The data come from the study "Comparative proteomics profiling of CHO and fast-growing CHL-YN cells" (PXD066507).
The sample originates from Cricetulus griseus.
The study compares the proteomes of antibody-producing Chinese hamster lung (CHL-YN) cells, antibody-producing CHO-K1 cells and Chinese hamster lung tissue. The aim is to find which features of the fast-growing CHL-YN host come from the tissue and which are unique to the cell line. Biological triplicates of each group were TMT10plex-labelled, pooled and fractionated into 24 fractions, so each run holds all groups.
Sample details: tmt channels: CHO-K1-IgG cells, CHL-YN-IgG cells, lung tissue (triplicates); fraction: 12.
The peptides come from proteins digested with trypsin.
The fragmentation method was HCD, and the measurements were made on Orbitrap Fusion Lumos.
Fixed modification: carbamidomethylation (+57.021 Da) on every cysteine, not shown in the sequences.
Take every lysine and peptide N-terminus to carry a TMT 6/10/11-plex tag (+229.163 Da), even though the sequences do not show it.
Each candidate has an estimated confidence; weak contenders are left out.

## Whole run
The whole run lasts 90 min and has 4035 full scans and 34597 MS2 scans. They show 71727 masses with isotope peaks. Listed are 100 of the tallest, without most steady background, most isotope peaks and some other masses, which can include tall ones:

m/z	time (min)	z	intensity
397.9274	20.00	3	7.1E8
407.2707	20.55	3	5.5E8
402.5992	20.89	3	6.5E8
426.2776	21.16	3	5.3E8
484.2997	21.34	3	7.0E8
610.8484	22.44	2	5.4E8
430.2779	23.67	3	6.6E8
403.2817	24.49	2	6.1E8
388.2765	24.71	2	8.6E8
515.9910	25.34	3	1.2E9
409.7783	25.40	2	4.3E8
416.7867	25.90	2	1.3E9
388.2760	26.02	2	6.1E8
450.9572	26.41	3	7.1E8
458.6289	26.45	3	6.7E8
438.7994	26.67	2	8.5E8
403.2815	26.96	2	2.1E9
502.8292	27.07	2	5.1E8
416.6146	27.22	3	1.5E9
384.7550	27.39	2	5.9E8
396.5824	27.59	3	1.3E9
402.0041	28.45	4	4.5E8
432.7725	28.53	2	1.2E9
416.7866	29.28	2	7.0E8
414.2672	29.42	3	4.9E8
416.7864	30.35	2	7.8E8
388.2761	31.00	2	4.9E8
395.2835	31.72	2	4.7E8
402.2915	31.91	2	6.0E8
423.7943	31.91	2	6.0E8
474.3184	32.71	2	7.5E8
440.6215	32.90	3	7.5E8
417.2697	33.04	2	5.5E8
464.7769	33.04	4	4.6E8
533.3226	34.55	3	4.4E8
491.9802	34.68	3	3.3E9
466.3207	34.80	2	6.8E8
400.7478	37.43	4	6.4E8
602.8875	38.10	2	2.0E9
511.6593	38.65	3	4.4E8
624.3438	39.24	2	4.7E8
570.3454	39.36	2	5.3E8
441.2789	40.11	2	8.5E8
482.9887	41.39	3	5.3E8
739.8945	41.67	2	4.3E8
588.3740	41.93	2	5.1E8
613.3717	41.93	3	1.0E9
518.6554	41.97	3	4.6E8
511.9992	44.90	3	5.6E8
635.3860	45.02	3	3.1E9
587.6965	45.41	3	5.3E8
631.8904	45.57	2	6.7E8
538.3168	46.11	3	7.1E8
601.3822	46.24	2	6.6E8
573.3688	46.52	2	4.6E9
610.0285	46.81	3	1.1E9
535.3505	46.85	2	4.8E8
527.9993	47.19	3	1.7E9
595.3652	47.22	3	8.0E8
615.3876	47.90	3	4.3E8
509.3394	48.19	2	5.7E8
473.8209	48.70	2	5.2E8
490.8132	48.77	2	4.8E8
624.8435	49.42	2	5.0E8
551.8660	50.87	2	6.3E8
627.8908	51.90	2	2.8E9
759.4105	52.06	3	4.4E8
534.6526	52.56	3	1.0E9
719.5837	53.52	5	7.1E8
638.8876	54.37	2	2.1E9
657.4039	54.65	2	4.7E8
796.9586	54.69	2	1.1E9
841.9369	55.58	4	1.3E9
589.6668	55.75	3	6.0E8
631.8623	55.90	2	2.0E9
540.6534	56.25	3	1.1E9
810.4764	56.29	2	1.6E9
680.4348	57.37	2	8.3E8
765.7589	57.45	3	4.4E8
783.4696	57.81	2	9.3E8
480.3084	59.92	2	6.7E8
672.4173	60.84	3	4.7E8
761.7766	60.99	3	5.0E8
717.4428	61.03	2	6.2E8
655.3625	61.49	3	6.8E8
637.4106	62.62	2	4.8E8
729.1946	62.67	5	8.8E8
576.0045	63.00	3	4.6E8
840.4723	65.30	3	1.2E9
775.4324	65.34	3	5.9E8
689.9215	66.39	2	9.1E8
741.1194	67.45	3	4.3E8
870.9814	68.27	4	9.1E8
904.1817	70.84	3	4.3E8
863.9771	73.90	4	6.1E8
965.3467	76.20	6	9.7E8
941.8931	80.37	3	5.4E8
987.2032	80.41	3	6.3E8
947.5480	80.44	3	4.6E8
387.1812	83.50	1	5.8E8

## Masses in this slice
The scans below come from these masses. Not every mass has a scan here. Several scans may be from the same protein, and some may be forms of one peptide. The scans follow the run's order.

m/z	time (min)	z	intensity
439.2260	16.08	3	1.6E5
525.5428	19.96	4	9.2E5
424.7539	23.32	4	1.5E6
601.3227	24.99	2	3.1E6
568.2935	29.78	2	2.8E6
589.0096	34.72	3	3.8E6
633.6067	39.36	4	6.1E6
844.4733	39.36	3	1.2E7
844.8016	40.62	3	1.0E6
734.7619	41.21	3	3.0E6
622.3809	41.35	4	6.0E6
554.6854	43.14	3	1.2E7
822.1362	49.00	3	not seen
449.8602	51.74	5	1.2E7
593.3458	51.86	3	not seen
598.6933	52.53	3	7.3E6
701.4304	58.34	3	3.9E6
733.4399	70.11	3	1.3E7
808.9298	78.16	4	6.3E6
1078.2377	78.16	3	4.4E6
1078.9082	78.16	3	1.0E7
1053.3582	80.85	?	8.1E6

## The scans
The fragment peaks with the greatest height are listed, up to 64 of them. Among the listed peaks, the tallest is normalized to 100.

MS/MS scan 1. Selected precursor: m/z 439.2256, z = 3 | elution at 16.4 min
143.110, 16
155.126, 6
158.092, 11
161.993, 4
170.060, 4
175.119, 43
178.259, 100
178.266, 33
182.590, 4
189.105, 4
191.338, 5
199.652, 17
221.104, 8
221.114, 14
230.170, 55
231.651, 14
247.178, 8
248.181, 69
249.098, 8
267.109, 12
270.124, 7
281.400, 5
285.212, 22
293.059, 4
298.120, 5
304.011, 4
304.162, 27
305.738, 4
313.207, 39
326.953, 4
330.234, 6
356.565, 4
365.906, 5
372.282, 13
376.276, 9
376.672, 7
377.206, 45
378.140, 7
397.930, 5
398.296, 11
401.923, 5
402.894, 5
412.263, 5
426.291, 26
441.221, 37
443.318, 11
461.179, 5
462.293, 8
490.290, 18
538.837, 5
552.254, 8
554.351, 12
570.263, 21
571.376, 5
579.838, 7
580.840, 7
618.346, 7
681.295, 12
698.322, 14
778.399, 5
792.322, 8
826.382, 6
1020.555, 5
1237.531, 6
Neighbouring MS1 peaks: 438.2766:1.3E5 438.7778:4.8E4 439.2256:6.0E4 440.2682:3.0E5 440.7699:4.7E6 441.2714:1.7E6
Likeliest peptide: M(+15.99)IQQEHER
Posterior probability: 99%
Next best: none
Peak assignments: tag ion at 230.17, b1 at 377.21, y1 at 175.12, y3 at 441.22, y2 at 304.16, b2-CH4SO at 426.29, y4 at 570.26, b2 at 490.29, y5 at 698.32, y3++ at 221.11, b3-CH4SO at 554.35, y5-NH3 at 681.30, y1-NH3 at 158.09, y4-H2O at 552.25, a2 at 462.29, b3 at 618.35, y6 at 826.38

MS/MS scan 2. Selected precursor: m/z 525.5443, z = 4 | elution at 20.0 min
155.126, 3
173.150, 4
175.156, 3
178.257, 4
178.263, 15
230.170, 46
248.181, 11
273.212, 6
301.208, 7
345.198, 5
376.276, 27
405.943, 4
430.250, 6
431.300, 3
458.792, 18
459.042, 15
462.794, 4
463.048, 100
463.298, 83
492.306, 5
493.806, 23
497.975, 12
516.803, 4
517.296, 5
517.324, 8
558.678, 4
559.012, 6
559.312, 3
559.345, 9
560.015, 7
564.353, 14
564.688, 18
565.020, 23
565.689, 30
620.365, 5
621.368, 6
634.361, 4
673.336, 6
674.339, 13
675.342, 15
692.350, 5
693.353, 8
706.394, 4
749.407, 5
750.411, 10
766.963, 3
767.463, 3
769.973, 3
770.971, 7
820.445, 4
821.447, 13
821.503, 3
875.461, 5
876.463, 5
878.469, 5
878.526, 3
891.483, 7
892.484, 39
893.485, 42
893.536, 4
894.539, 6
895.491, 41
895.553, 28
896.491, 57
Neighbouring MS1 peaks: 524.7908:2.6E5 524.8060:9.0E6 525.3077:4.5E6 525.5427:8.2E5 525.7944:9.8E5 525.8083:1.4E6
Likeliest peptide: not identified

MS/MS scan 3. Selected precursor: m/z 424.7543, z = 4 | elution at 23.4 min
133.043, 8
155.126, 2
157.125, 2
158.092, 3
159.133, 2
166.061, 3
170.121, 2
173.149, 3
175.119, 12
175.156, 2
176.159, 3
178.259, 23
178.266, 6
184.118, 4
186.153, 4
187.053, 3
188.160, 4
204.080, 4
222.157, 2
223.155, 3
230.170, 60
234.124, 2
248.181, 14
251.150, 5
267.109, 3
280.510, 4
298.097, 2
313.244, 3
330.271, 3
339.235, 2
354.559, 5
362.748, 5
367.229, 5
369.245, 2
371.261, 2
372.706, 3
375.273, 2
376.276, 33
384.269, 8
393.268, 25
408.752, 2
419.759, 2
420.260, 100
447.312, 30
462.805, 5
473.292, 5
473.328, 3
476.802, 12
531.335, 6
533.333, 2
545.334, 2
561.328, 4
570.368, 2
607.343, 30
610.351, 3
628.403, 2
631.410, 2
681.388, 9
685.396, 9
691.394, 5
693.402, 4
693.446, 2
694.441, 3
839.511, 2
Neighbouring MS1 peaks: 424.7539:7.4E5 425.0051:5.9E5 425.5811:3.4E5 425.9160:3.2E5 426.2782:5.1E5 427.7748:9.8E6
Likeliest peptide: HKDLHCAK
Posterior probability: 99%
Next best: none
Peak assignments: b3++ at 420.26, tag ion at 230.17, y1 at 376.28, y2 at 447.31, y3 at 607.34, b4++ at 476.80, Imm-C(cam) at 133.04, LH internal at 251.15, b1 at 367.23, KD internal at 473.29, b2++ at 362.75, b1++ at 184.12, b3+++ at 280.51, y4++ at 372.71, LH-CO internal at 223.16, b3 at 839.51, b5++ at 545.33, a1 at 339.24, HC internal at 298.10

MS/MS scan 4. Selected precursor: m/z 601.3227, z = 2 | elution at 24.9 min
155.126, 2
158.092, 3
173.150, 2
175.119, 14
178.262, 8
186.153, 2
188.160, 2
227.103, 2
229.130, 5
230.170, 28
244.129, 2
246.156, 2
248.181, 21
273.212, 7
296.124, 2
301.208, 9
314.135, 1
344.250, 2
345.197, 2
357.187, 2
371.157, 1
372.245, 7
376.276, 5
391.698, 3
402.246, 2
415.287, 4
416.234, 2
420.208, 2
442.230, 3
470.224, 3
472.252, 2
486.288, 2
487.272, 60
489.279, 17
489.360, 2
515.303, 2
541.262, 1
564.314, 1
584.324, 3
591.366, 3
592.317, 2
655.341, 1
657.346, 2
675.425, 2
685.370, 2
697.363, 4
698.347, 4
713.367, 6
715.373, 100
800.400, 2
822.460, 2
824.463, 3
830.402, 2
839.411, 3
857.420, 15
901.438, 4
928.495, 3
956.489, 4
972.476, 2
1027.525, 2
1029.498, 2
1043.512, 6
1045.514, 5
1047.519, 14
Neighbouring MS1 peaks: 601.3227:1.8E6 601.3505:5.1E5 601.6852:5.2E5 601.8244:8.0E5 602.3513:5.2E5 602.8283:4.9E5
Likeliest peptide: AADPESGVAR
Posterior probability: 99%
Next best: none
Peak assignments: y7 at 715.37, b3 at 487.27, tag ion at 230.17, y5 at 489.28, b7 at 857.42, y1 at 175.12, b1 at 301.21, b2 at 372.25, a1 at 273.21, b5 at 713.37, y2-NH3 at 229.13, b8 at 956.49, y9 at 901.44, y7-H2O at 697.36, y7-NH3 at 698.35, a8 at 928.50, b4 at 584.32, y1-NH3 at 158.09, b7-H2O at 839.41, PESGV internal at 470.22, a5 at 685.37, b6 at 800.40, a2 at 344.25, PE internal at 227.10, SGV internal at 244.13, p-H2O++ at 592.32, y4 at 402.25, PES-H2O internal at 296.12, y5-NH3 at 472.25, y2 at 246.16, y8 at 830.40, b9 at 1027.53, PESGVA internal at 541.26, PES internal at 314.14, PESG internal at 371.16

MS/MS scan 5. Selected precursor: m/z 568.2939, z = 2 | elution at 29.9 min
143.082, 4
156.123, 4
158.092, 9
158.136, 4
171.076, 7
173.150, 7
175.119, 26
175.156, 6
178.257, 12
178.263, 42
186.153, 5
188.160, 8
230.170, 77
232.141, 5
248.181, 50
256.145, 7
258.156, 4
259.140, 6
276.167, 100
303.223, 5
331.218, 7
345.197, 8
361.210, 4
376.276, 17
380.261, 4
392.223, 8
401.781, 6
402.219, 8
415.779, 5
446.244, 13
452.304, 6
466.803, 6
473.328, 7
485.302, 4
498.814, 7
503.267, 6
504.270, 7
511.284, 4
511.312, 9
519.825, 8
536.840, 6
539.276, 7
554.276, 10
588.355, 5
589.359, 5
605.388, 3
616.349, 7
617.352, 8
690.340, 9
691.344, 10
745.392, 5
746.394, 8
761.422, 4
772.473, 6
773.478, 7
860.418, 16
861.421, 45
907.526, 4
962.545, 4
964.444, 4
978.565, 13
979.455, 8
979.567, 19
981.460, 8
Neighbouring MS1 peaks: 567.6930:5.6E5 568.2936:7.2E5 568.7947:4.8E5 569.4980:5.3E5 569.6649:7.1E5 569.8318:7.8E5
Likeliest peptide: TDGLEDTR
Posterior probability: 99%
Next best: none
Peak assignments: y2 at 276.17, tag ion at 230.17, y1 at 175.12, b6 at 860.42, b2 at 446.24, y6 at 690.34, y1-NH3 at 158.09, b4 at 616.35, b1 at 331.22, y2-NH3 at 259.14, b3 at 503.27, b5 at 745.39, a4 at 588.36, a1 at 303.22, y2-H2O at 258.16

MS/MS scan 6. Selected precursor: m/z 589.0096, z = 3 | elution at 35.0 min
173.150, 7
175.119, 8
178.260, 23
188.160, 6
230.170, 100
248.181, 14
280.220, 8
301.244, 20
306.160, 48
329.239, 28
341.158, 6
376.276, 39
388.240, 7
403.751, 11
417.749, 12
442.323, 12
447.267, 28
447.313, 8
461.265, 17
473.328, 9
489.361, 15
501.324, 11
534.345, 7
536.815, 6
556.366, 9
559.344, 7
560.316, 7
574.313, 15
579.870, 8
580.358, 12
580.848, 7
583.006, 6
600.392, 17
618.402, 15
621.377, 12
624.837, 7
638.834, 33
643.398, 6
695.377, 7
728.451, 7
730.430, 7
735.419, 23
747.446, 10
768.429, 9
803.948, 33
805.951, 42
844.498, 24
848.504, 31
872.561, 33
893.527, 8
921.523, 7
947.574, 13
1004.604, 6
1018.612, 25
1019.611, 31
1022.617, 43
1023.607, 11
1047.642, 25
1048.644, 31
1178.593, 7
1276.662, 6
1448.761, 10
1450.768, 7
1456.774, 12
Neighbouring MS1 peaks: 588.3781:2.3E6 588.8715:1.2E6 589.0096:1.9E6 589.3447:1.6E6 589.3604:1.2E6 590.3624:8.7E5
Likeliest peptide: KCSSPEEIK
Posterior probability: 99%
Next best: none
Peak assignments: tag ion at 230.17, y1 at 376.28, b7++ at 638.83, y5 at 844.50, y3-H2O at 600.39, b4++ at 461.27, y2 at 489.36, b6++ at 574.31, y3 at 618.40, b3++ at 417.75, a4 at 893.53, y8 at 1178.59, b8++ at 695.38, b2-NH3 at 730.43, b4 at 921.52, b7 at 1276.66, p-H2O+++ at 583.01
Looks chimeric with: VINSSAK [z=2] - b2 at 442.32, y2 at 447.31, y3 at 534.35, b3 at 556.37, y4 at 621.38, b4 at 643.40, y5 at 735.42, y6 at 848.50

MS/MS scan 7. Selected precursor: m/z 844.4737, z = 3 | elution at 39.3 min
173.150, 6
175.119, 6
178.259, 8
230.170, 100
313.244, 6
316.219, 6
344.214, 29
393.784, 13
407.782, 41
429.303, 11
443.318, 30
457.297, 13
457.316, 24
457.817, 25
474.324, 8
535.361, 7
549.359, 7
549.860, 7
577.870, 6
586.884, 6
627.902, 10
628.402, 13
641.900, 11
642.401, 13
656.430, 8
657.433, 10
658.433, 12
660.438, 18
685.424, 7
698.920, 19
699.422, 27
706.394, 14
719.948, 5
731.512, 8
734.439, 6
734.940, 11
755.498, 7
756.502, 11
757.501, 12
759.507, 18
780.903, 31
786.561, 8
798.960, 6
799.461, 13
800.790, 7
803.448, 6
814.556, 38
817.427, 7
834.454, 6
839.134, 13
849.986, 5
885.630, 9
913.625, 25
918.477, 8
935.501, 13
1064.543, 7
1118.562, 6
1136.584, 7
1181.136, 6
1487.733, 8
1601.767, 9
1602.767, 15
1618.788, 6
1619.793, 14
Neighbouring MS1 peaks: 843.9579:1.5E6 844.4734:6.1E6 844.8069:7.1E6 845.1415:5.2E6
Likeliest peptide: NLKVPSGQNAETQKTDN
Posterior probability: 99%
Next best: none
Peak assignments: tag ion at 230.17, b3++ at 407.78, b3 at 814.56, b1 at 344.21, b9++ isotope at 699.42, b4 at 913.63, b4++ isotope at 457.82, b4++ at 457.32, b9++ at 698.92, y13-NH3 isotope at 1602.77, y4 at 706.39, y6 at 935.50, b8++ isotope at 642.40, b2 at 457.30, a2 at 429.30, b8++ at 641.90, y13-NH3 at 1601.77, a4 at 885.63, y6-NH3 at 918.48, a3 at 786.56, b6++ isotope at 549.86, y5-NH3 at 817.43, b6++ at 549.36, y7 at 1064.54, y13 at 1618.79, y8-NH3 at 1118.56, y5 at 834.45, b7++ at 577.87, b11++ at 798.96, a1 at 316.22, b10++ at 734.44

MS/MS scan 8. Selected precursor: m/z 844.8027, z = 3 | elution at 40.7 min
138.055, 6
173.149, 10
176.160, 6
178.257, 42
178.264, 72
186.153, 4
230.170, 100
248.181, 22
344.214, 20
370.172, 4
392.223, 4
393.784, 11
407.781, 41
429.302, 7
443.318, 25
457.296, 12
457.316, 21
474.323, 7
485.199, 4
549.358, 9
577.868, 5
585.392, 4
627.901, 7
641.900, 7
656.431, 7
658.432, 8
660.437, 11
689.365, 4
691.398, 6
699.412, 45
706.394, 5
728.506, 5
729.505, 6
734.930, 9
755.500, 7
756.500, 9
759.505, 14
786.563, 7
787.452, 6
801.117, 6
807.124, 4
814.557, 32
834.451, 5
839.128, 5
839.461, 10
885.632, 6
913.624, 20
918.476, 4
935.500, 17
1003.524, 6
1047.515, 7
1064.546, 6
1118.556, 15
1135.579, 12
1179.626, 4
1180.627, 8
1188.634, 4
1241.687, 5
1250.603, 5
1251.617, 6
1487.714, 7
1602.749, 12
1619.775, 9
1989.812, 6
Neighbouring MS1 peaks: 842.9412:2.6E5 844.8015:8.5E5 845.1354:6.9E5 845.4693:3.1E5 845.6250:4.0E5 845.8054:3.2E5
Relative to scan 7, the neutral mass is about 0.99 Da heavier. The peaks in common include that scan's b4++, b6++, b7++, b8++, y4, y5, y6 and y7. Moved by the same mass, divided by the ion's charge: scan 7's b9++ to 699.41, b10++ to 734.93, y13 to 1619.78.
Likeliest peptide: NLKVPSGQN(+0.98)AETQKTDN
Posterior probability: 99%
Next best: none
Peak assignments: tag ion at 230.17, b9++ at 699.41, b3++ at 407.78, b3 at 814.56, b4++ at 457.32, b1 at 344.21, b4 at 913.62, y6 at 935.50, y8-NH3 at 1118.56, b2 at 457.30, y8 at 1135.58, y13-NH3 at 1602.75, p-NH3+++ isotope at 839.46, b6++ at 549.36, y13 at 1619.78, b10++ at 734.93, a3 at 786.56, b8++ at 641.90, a2 at 429.30, y7-NH3 at 1047.52, y7 at 1064.55, a4 at 885.63, y9 isotope at 1251.62, y9 at 1250.60, b7++ at 577.87, y4 at 706.39, y5 at 834.45, p-NH3+++ at 839.13, PSGQN(+0.98) internal at 485.20, y6-NH3 at 918.48, PSGQ internal at 370.17, y4-NH3 at 689.37

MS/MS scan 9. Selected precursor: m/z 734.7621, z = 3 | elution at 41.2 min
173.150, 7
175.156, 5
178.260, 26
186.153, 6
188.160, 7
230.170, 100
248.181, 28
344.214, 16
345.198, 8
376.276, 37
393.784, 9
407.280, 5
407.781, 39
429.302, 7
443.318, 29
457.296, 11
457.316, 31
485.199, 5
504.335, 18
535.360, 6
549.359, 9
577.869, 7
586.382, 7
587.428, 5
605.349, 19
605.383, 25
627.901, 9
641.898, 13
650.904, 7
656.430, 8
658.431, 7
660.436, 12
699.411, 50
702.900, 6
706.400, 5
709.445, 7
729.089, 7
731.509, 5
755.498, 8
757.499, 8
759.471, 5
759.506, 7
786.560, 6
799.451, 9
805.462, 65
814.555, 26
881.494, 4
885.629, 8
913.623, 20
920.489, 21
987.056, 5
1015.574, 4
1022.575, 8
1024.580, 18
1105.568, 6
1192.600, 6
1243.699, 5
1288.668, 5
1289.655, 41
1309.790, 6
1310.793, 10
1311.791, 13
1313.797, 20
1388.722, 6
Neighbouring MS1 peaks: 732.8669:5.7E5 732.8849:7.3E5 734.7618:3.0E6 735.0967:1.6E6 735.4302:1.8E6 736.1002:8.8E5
Relative to scan 8, this peptide measures about 330.12 Da lighter. Recurring here: that scan's b3, b3++, b4, b4++, b6++, b7++, b8++ and b9++. Shifted by that mass: that scan's y4 to 376.28 (y1 here), y5 to 504.34 (y2 here), y6 to 605.38 (y3 here), y8 to 805.46 (y5 here), y9 to 920.49 (y6 here).
Likeliest peptide: NLKVPSGQN(+0.98)AETQK
Posterior probability: 99%
Next best: none
Peak assignments: tag ion at 230.17, y5 at 805.46, b9++ at 699.41, y10 at 1289.66, b3++ at 407.78, y1 at 376.28, b4++ at 457.32, b3 at 814.56, y3 at 605.38, y6 at 920.49, b4 at 913.62, y2 at 504.34, b1 at 344.21, b8++ at 641.90, b2 at 457.30, b11++ at 799.45, b6++ at 549.36, a4 at 885.63, p-NH3+++ at 729.09, b7++ at 577.87, a2 at 429.30, y9 at 1192.60, a3 at 786.56, y8 at 1105.57, y11 at 1388.72, PSGQN(+0.98) internal at 485.20

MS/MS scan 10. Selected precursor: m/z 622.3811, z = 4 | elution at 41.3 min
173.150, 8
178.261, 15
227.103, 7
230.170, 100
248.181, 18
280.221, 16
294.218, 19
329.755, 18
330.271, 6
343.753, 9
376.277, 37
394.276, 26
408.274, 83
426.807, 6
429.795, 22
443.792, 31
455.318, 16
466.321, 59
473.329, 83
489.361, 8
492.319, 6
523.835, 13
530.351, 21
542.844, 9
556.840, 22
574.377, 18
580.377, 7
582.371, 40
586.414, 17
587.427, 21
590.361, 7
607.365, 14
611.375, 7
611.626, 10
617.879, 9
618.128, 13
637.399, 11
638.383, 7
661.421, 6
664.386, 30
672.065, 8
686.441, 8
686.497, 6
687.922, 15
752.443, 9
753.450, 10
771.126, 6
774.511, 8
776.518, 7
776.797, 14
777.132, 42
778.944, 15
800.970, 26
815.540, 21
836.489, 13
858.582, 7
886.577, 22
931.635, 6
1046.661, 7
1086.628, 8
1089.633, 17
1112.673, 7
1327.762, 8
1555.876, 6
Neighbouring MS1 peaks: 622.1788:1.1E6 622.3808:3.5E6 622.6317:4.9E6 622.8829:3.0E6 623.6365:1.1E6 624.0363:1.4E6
Likeliest peptide: KVEAPETNIDKTPK
Posterior probability: 99%
Next best: none
Peak assignments: tag ion at 230.17, y2 at 473.33, b3++ at 408.27, y4++ at 466.32, y1 at 376.28, b4++ at 443.79, b8++ at 664.39, y10++ at 800.97, b4 at 886.58, b6++ at 556.84, b3 at 815.54, b1 at 587.43, b1++ at 294.22, y3 at 574.38, y2-H2O at 455.32, y8++ at 687.92, b7++ at 607.37, y5++ at 523.84, y11++ at 836.49, p-NH3++++ at 618.13, y7++ at 637.40, b2++ at 343.75, p-H2O++++ at 617.88, y9++ at 752.44, b12+++ at 672.07, b8 at 1327.76, b11+++ at 638.38, PE internal at 227.10, y6++ at 580.38, y5 at 1046.66, b6 at 1112.67, a4 at 858.58, b10 at 1555.88, y4 at 931.64, b5++ at 492.32, b2 at 686.50

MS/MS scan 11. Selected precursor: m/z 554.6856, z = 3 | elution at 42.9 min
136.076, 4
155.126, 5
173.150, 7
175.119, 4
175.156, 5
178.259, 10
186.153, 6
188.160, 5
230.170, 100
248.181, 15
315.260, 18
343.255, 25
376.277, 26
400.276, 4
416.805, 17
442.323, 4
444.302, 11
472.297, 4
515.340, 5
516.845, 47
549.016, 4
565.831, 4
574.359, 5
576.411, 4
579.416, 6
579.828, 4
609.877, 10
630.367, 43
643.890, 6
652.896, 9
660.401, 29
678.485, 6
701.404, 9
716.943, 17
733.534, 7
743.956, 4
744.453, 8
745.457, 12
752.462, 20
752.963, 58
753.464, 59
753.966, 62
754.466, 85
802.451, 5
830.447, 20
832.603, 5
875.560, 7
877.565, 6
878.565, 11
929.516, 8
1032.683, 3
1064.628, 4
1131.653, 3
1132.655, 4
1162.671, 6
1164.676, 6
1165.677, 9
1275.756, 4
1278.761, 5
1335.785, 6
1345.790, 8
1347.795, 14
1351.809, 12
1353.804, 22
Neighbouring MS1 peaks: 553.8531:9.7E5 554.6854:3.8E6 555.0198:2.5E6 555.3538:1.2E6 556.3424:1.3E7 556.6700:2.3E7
Likeliest peptide: LTADAEVKK
Posterior probability: 99%
Next best: none
Peak assignments: tag ion at 230.17, y5++ at 516.85, b4 at 630.37, y8++ at 660.40, y1 at 376.28, b1 at 343.26, b6 at 830.45, a1 at 315.26, y3++ at 416.81, b2 at 444.30, y7++ at 609.88, b5 at 701.40, b7 at 929.52, y2 at 733.53, b8++ at 643.89, y6++ at 574.36, b3 at 515.34, y3 at 832.60, a6 at 802.45, y5 at 1032.68

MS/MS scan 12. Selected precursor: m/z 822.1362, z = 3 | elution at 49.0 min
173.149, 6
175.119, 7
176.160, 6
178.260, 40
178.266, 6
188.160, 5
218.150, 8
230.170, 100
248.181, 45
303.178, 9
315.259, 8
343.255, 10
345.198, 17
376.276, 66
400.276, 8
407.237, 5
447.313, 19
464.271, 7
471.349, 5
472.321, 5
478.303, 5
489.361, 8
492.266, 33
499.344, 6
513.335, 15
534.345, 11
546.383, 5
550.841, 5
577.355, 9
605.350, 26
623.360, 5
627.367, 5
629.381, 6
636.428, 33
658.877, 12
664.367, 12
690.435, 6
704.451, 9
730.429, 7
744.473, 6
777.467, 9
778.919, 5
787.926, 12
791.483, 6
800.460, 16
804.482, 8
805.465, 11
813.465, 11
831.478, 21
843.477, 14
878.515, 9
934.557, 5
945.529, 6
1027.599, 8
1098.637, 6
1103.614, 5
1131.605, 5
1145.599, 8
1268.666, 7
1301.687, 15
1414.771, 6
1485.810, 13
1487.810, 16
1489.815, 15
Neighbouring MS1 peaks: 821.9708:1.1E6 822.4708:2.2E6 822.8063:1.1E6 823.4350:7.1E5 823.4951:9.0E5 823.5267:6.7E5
Likeliest peptide: VDKGIETDGSNLSGVSAK
Posterior probability: 90%
Next best: none
Peak assignments: tag ion at 230.17, y1 at 376.28, y2 at 447.31, b11++ at 787.93, b8++ at 658.88, y3 at 534.35, y6 at 777.47, y5 at 690.44, b11-H2O++ at 778.92, b6++ at 550.84

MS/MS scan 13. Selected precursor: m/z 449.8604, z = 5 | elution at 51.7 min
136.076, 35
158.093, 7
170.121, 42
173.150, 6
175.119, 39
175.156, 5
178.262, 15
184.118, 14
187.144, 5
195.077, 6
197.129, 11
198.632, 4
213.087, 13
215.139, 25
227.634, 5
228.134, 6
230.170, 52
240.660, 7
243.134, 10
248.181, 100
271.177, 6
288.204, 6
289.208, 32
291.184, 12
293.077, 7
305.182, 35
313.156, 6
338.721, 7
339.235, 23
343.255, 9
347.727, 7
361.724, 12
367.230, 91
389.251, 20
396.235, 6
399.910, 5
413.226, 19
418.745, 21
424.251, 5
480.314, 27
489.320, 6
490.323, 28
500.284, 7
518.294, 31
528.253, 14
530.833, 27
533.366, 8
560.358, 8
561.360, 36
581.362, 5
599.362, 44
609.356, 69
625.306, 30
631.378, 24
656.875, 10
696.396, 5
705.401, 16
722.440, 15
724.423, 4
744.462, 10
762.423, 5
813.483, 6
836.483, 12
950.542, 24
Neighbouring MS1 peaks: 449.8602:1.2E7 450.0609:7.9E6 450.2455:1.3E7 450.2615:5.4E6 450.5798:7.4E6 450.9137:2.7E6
Likeliest peptide: unknown
Seems to contain ions of: LFAYPDTHR [z=3] - y1 at 175.12, y3 at 413.23, b2 at 490.32, y4 at 528.25, b3 at 561.36, y5 at 625.31, b4 at 724.42

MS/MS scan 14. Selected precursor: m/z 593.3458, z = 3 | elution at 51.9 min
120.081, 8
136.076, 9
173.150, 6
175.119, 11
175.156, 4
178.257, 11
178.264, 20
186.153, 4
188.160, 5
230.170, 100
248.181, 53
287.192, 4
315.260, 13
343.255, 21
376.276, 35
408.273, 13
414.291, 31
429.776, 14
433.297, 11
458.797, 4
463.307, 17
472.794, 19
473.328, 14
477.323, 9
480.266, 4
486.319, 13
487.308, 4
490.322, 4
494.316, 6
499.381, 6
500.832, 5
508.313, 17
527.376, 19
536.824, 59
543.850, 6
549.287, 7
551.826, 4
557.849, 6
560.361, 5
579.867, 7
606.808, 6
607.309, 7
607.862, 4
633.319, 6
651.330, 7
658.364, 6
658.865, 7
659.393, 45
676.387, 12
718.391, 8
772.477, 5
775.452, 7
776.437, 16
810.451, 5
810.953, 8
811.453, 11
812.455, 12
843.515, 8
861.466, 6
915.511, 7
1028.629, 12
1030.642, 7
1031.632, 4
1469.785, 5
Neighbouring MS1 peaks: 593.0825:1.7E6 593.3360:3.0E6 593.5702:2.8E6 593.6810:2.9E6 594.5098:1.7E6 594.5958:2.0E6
Likeliest peptide: IFGEVARPTDSK
Posterior probability: 99%
Next best: none
Peak assignments: tag ion at 230.17, y1 at 376.28, b1 at 343.26, y2 at 463.31, y5 at 776.44, a1 at 315.26, b4 at 676.39, y11++ at 718.39, Imm-F at 120.08, y6-NH3 at 915.51, b5 at 775.45, b10++ isotope at 658.87, b10++ at 658.36, b2 at 490.32, y8++ at 551.83

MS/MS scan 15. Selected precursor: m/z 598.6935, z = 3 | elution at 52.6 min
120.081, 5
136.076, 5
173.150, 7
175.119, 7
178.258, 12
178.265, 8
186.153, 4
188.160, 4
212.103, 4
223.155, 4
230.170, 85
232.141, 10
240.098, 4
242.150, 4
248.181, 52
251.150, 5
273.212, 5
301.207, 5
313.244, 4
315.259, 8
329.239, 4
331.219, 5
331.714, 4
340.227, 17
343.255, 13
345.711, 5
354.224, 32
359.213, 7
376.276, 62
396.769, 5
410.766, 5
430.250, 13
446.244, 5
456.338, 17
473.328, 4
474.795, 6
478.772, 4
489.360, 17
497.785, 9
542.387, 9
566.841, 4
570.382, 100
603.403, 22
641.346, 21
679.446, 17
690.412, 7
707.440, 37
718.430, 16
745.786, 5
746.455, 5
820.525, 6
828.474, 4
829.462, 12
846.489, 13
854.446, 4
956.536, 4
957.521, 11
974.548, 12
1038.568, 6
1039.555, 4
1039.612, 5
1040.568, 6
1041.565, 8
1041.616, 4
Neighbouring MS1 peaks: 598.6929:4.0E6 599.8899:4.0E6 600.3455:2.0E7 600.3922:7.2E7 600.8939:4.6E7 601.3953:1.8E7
Likeliest peptide: ILNHLQQDNLK
Posterior probability: 99%
Next best: none
Peak assignments: b3 at 570.38, tag ion at 230.17, y1 at 376.28, b4 at 707.44, b4++ at 354.22, y3 at 603.40, y2 at 489.36, a4 at 679.45, b2 at 456.34, y4 at 718.43, y5 at 846.49, b1 at 343.26, y5-NH3 at 829.46, y6 at 974.55, y6-NH3 at 957.52, a3 at 542.39, a1 at 315.26, b4-NH3 at 690.41, b5 at 820.53, b6++ at 474.80, b5++ at 410.77, b4-NH3++ at 345.71, HL internal at 251.15, y6-H2O++ at 478.77, y6-H2O at 956.54, HL-CO internal at 223.16, y5-H2O at 828.47, LQ internal at 242.15

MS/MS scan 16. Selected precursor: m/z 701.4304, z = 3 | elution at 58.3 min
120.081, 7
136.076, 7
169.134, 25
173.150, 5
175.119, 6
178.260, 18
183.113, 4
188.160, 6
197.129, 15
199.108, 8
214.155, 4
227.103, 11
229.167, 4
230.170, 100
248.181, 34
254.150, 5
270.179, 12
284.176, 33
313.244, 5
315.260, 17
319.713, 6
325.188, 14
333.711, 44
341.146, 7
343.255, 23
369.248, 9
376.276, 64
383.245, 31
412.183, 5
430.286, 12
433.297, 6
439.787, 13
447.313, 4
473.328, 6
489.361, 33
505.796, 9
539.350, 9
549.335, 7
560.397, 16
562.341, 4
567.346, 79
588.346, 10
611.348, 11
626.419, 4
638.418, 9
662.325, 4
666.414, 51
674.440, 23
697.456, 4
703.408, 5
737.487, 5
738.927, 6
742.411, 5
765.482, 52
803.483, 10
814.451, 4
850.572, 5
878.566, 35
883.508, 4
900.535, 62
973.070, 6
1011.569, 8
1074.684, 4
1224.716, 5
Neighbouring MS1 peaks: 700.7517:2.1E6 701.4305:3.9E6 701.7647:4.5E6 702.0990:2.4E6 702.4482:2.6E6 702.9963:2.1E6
Likeliest peptide: ISHVVLPVQPENALK
Posterior probability: 99%
Next best: none
Peak assignments: tag ion at 230.17, b3 at 567.35, y1 at 376.28, y6 at 900.54, b5 at 765.48, b4 at 666.41, b4++ at 333.71, b6 at 878.57, b3++ at 284.18, y2 at 489.36, b5++ at 383.25, PV-CO internal at 169.13, y4 at 674.44, b1 at 343.26, a1 at 315.26, y3 at 560.40, PV internal at 197.13, PVQ internal at 325.19, b6++ at 439.79, b2 at 430.29, PE internal at 227.10, y5 at 803.48, a3 at 539.35, a4 at 638.42, y7-H2O++ at 505.80, PE-CO internal at 199.11, y7-NH3 at 1011.57, PEN internal at 341.15, b3-H2O at 549.34, a6 at 850.57, PENA internal at 412.18, y9 at 1224.72, a5 at 737.49, y6-NH3 at 883.51, b8 at 1074.68

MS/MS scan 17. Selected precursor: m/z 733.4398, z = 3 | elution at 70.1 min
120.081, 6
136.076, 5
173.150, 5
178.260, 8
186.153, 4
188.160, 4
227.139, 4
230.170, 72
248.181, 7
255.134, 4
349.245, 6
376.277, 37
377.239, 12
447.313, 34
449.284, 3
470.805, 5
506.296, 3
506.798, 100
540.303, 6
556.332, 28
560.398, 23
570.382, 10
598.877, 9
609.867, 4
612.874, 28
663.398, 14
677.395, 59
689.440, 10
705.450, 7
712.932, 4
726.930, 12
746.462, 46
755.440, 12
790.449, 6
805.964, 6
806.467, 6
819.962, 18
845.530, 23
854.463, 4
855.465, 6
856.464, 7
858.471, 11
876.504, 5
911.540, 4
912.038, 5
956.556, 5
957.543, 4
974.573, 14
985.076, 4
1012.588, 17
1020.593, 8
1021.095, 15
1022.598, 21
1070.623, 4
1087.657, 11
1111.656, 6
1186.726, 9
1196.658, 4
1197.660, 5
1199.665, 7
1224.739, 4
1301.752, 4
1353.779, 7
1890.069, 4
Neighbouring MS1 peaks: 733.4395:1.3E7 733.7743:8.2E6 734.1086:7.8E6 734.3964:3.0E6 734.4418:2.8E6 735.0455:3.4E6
Likeliest peptide: FYKDVLEVGELAK
Posterior probability: 99%
Next best: none
Peak assignments: b4++ at 506.80, tag ion at 230.17, b7++ at 677.40, y5 at 746.46, y1 at 376.28, y2 at 447.31, b5++ at 556.33, b6++ at 612.87, y6 at 845.53, y3 at 560.40, b10++ at 819.96, b4 at 1012.59, y7 at 974.57, b9++ at 755.44, b8++ at 726.93, b1 at 377.24, y8 at 1087.66, y4 at 689.44, y9 at 1186.73, b7 at 1353.78, Imm-F at 120.08, a1 at 349.25, b2 at 540.30, b5 at 1111.66, y12++ isotope at 912.04, y7-H2O at 956.56, b11++ at 876.50, Imm-Y at 136.08, b6 at 1224.74, y8-NH3 at 1070.62, y7-NH3 at 957.54, y10 at 1301.75, y12++ at 911.54, b3++ at 449.28

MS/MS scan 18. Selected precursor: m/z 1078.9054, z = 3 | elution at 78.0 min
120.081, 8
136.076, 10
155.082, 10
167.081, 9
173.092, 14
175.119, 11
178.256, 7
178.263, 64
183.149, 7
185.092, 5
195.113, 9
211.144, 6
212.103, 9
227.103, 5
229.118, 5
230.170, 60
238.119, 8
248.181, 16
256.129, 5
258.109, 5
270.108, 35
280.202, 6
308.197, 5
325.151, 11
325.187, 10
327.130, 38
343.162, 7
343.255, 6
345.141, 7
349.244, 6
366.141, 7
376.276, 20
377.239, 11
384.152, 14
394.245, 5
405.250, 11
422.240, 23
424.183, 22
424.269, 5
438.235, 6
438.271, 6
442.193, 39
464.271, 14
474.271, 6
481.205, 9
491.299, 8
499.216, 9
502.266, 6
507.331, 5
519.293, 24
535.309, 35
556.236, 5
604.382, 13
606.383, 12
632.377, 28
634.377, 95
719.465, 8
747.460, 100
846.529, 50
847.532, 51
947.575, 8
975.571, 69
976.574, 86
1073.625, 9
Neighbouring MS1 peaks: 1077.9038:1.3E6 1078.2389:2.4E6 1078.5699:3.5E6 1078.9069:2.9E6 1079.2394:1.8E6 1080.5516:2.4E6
Likeliest peptide: FSAVLVEPPPLNLPSASLSSQELAGGPGDGP with an M+2 precursor
Posterior probability: 90%
Next best: none
Peak assignments: b5 at 747.46, b4 at 634.38, b7 isotope at 976.57, b7 at 975.57, tag ion at 230.17, b6 isotope at 847.53, b6 at 846.53, y5 at 442.19, y4-H2O at 327.13, b3 at 535.31, y3-H2O at 270.11, PPPLNL internal at 632.38, PPPLN internal at 519.29, PPLN internal at 422.24, y5-H2O at 424.18, b2 at 464.27, y2 at 173.09, a4 at 606.38, b1 at 377.24, PPPL internal at 405.25, PLN internal at 325.19, y2-H2O at 155.08, y6 at 499.22, PP internal at 195.11, GGP internal at 212.10, y6-H2O at 481.21, PS-H2O internal at 167.08, PSA-H2O internal at 238.12, a5 at 719.47, Imm-F at 120.08, a7 at 947.58, y4 at 345.14, PSAS internal at 343.16, PL-CO internal at 183.15, PL internal at 211.14, a1 at 349.24, PLNL internal at 438.27, PSA internal at 256.13, PPL internal at 308.20, EP internal at 227.10, QE internal at 258.11, y7 at 556.24, VE internal at 229.12, PS internal at 185.09

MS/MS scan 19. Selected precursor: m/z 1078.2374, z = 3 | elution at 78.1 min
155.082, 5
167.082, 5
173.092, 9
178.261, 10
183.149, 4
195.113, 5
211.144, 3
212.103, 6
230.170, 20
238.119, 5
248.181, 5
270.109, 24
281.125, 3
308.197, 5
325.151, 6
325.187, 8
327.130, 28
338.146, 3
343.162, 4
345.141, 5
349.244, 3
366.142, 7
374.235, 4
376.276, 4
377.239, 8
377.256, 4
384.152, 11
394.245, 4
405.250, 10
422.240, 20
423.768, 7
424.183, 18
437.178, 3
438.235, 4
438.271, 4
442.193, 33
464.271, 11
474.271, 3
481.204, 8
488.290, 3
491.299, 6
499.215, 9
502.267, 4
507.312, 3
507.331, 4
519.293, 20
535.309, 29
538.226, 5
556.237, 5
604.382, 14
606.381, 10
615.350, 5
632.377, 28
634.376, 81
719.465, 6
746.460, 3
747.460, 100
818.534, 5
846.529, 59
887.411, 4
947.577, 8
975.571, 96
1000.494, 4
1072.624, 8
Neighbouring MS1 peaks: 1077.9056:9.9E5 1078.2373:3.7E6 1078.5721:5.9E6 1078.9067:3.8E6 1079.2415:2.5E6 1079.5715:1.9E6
Likeliest peptide: FSAVLVEPPPLNLPSASLSSQELAGGPGDGP
Posterior probability: 90%
Next best: none
Peak assignments: b5 at 747.46, b7 at 975.57, b4 at 634.38, b6 at 846.53, y5 at 442.19, b3 at 535.31, PPPLNL internal at 632.38, y4-H2O at 327.13, y3-H2O at 270.11, tag ion at 230.17, PPLN internal at 422.24, PPPLN internal at 519.29, y5-H2O at 424.18, b2 at 464.27, a4 at 606.38, PPPL internal at 405.25, y2 at 173.09, y6 at 499.22, y6-H2O at 481.20, b8 at 1072.62, PLN internal at 325.19, a7 at 947.58, b1 at 377.24, a5 at 719.47, GGP internal at 212.10, a6 at 818.53, y2-H2O at 155.08, y7 at 556.24, PP internal at 195.11, y7-H2O at 538.23, PPL internal at 308.20, y4 at 345.14, PL-CO internal at 183.15, PSAS internal at 343.16, PLNL internal at 438.27, PL internal at 211.14, a3 at 507.31, a1 at 349.24

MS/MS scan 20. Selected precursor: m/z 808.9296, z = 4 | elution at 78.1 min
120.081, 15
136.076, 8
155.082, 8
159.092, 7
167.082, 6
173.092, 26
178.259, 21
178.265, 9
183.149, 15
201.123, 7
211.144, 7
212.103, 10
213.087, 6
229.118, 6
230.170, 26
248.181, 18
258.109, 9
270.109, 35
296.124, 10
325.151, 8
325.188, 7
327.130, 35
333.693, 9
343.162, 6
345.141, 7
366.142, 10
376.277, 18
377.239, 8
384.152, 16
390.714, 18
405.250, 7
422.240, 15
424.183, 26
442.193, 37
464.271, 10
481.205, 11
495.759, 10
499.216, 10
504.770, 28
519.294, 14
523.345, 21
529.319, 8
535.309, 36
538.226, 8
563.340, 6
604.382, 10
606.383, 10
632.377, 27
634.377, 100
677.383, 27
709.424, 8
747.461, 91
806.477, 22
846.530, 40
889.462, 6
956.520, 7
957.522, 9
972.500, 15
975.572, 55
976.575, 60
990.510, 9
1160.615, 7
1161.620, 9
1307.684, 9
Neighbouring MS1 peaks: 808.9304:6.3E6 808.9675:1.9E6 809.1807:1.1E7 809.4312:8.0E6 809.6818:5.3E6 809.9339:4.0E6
Same neutral mass as scan 19, at another charge and at about the same time. The peaks in common include scan 19's b4, b5, b6, b7, y2, y4, y5 and y6.
Likeliest peptide: FSAVLVEPPPLNLPSASLSSQELAGGPGDGP
Posterior probability: 90%
Next best: none
Peak assignments: b4 at 634.38, b5 at 747.46, b7 isotope at 976.58, b7 at 975.57, b6 at 846.53, y5 at 442.19, b3 at 535.31, y3-H2O at 270.11, y4-H2O at 327.13, PPPLNL internal at 632.38, y2 at 173.09, tag ion at 230.17, y5-H2O at 424.18, Imm-F at 120.08, PL-CO internal at 183.15, PPLN internal at 422.24, PPPLN internal at 519.29, y6-H2O at 481.21, GGP internal at 212.10, y6 at 499.22, b2 at 464.27, a4 at 606.38, QE internal at 258.11, y7-H2O at 538.23, y2-H2O at 155.08, b1 at 377.24, PLN internal at 325.19, PPPL internal at 405.25, SL internal at 201.12, PL internal at 211.14, y4 at 345.14, VE internal at 229.12, PSAS internal at 343.16

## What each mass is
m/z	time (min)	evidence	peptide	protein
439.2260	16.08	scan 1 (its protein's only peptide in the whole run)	M(+15.99)IQQEHER	Clasrp (rests on one peptide)
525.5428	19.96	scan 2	not assigned	-
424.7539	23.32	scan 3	HKDLHCAK	Naa25
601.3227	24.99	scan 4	AADPESGVAR	Ddx56
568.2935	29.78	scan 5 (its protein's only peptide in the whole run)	TDGLEDTR	Itih5 (rests on one peptide)
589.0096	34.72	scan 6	KCSSPEEIK	Dstn
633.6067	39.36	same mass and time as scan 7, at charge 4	NLKVPSGQNAETQKTDN	N-alpha-acetyltransferase 50 (G3H065)
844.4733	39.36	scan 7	NLKVPSGQNAETQKTDN	N-alpha-acetyltransferase 50 (G3H065)
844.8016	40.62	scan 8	NLKVPSGQN(+0.98)AETQKTDN	N-alpha-acetyltransferase 50 (G3H065)
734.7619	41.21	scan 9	NLKVPSGQN(+0.98)AETQK	N-alpha-acetyltransferase 50 (G3H065)
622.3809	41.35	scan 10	KVEAPETNIDKTPK	Zc3h11a
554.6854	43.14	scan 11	LTADAEVKK	Zc3h11a
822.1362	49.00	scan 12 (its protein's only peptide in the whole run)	VDKGIETDGSNLSGVSAK	Suppressor of fused homolog (A0A061ICK6) (rests on one peptide)
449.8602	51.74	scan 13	not assigned	-
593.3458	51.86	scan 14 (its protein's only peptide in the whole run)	IFGEVARPTDSK	Mrps33 (rests on one peptide)
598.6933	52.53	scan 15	ILNHLQQDNLK	Ddx56
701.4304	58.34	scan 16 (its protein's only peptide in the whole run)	ISHVVLPVQPENALK	a variant or close relative of Torsin-1A-interacting protein 1 (G3H7J2) (rests on one peptide)
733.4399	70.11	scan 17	FYKDVLEVGELAK	N-alpha-acetyltransferase 50 (G3H065)
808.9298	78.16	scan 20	FSAVLVEPPPLNLPSASLSSQELAGGPGDGP	Trim28
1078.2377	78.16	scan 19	FSAVLVEPPPLNLPSASLSSQELAGGPGDGP	Trim28
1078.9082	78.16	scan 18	FSAVLVEPPPLNLPSASLSSQELAGGPGDGP with an M+2 precursor	Trim28
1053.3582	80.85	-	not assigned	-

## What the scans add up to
- Scans 4 and 15: 2 peptides of Probable ATP-dependent RNA helicase DDX56 (Ddx56, G3HMB1). These scans cover residues 145-155 and 338-347 of its 545 residues.
- Scans 7, 8, 9 and 17: 3 peptides of N-alpha-acetyltransferase 50 (I79_003540, G3H065). These scans cover residues 122-134 and 200-216 of its 216 residues.
- Scans 10 and 11: 2 peptides of Zinc finger CCCH domain-containing protein 11A isoform X4 (Zc3h11a, A0A9J7GXN8). These scans cover residues 310-323 and 411-419 of its 791 residues.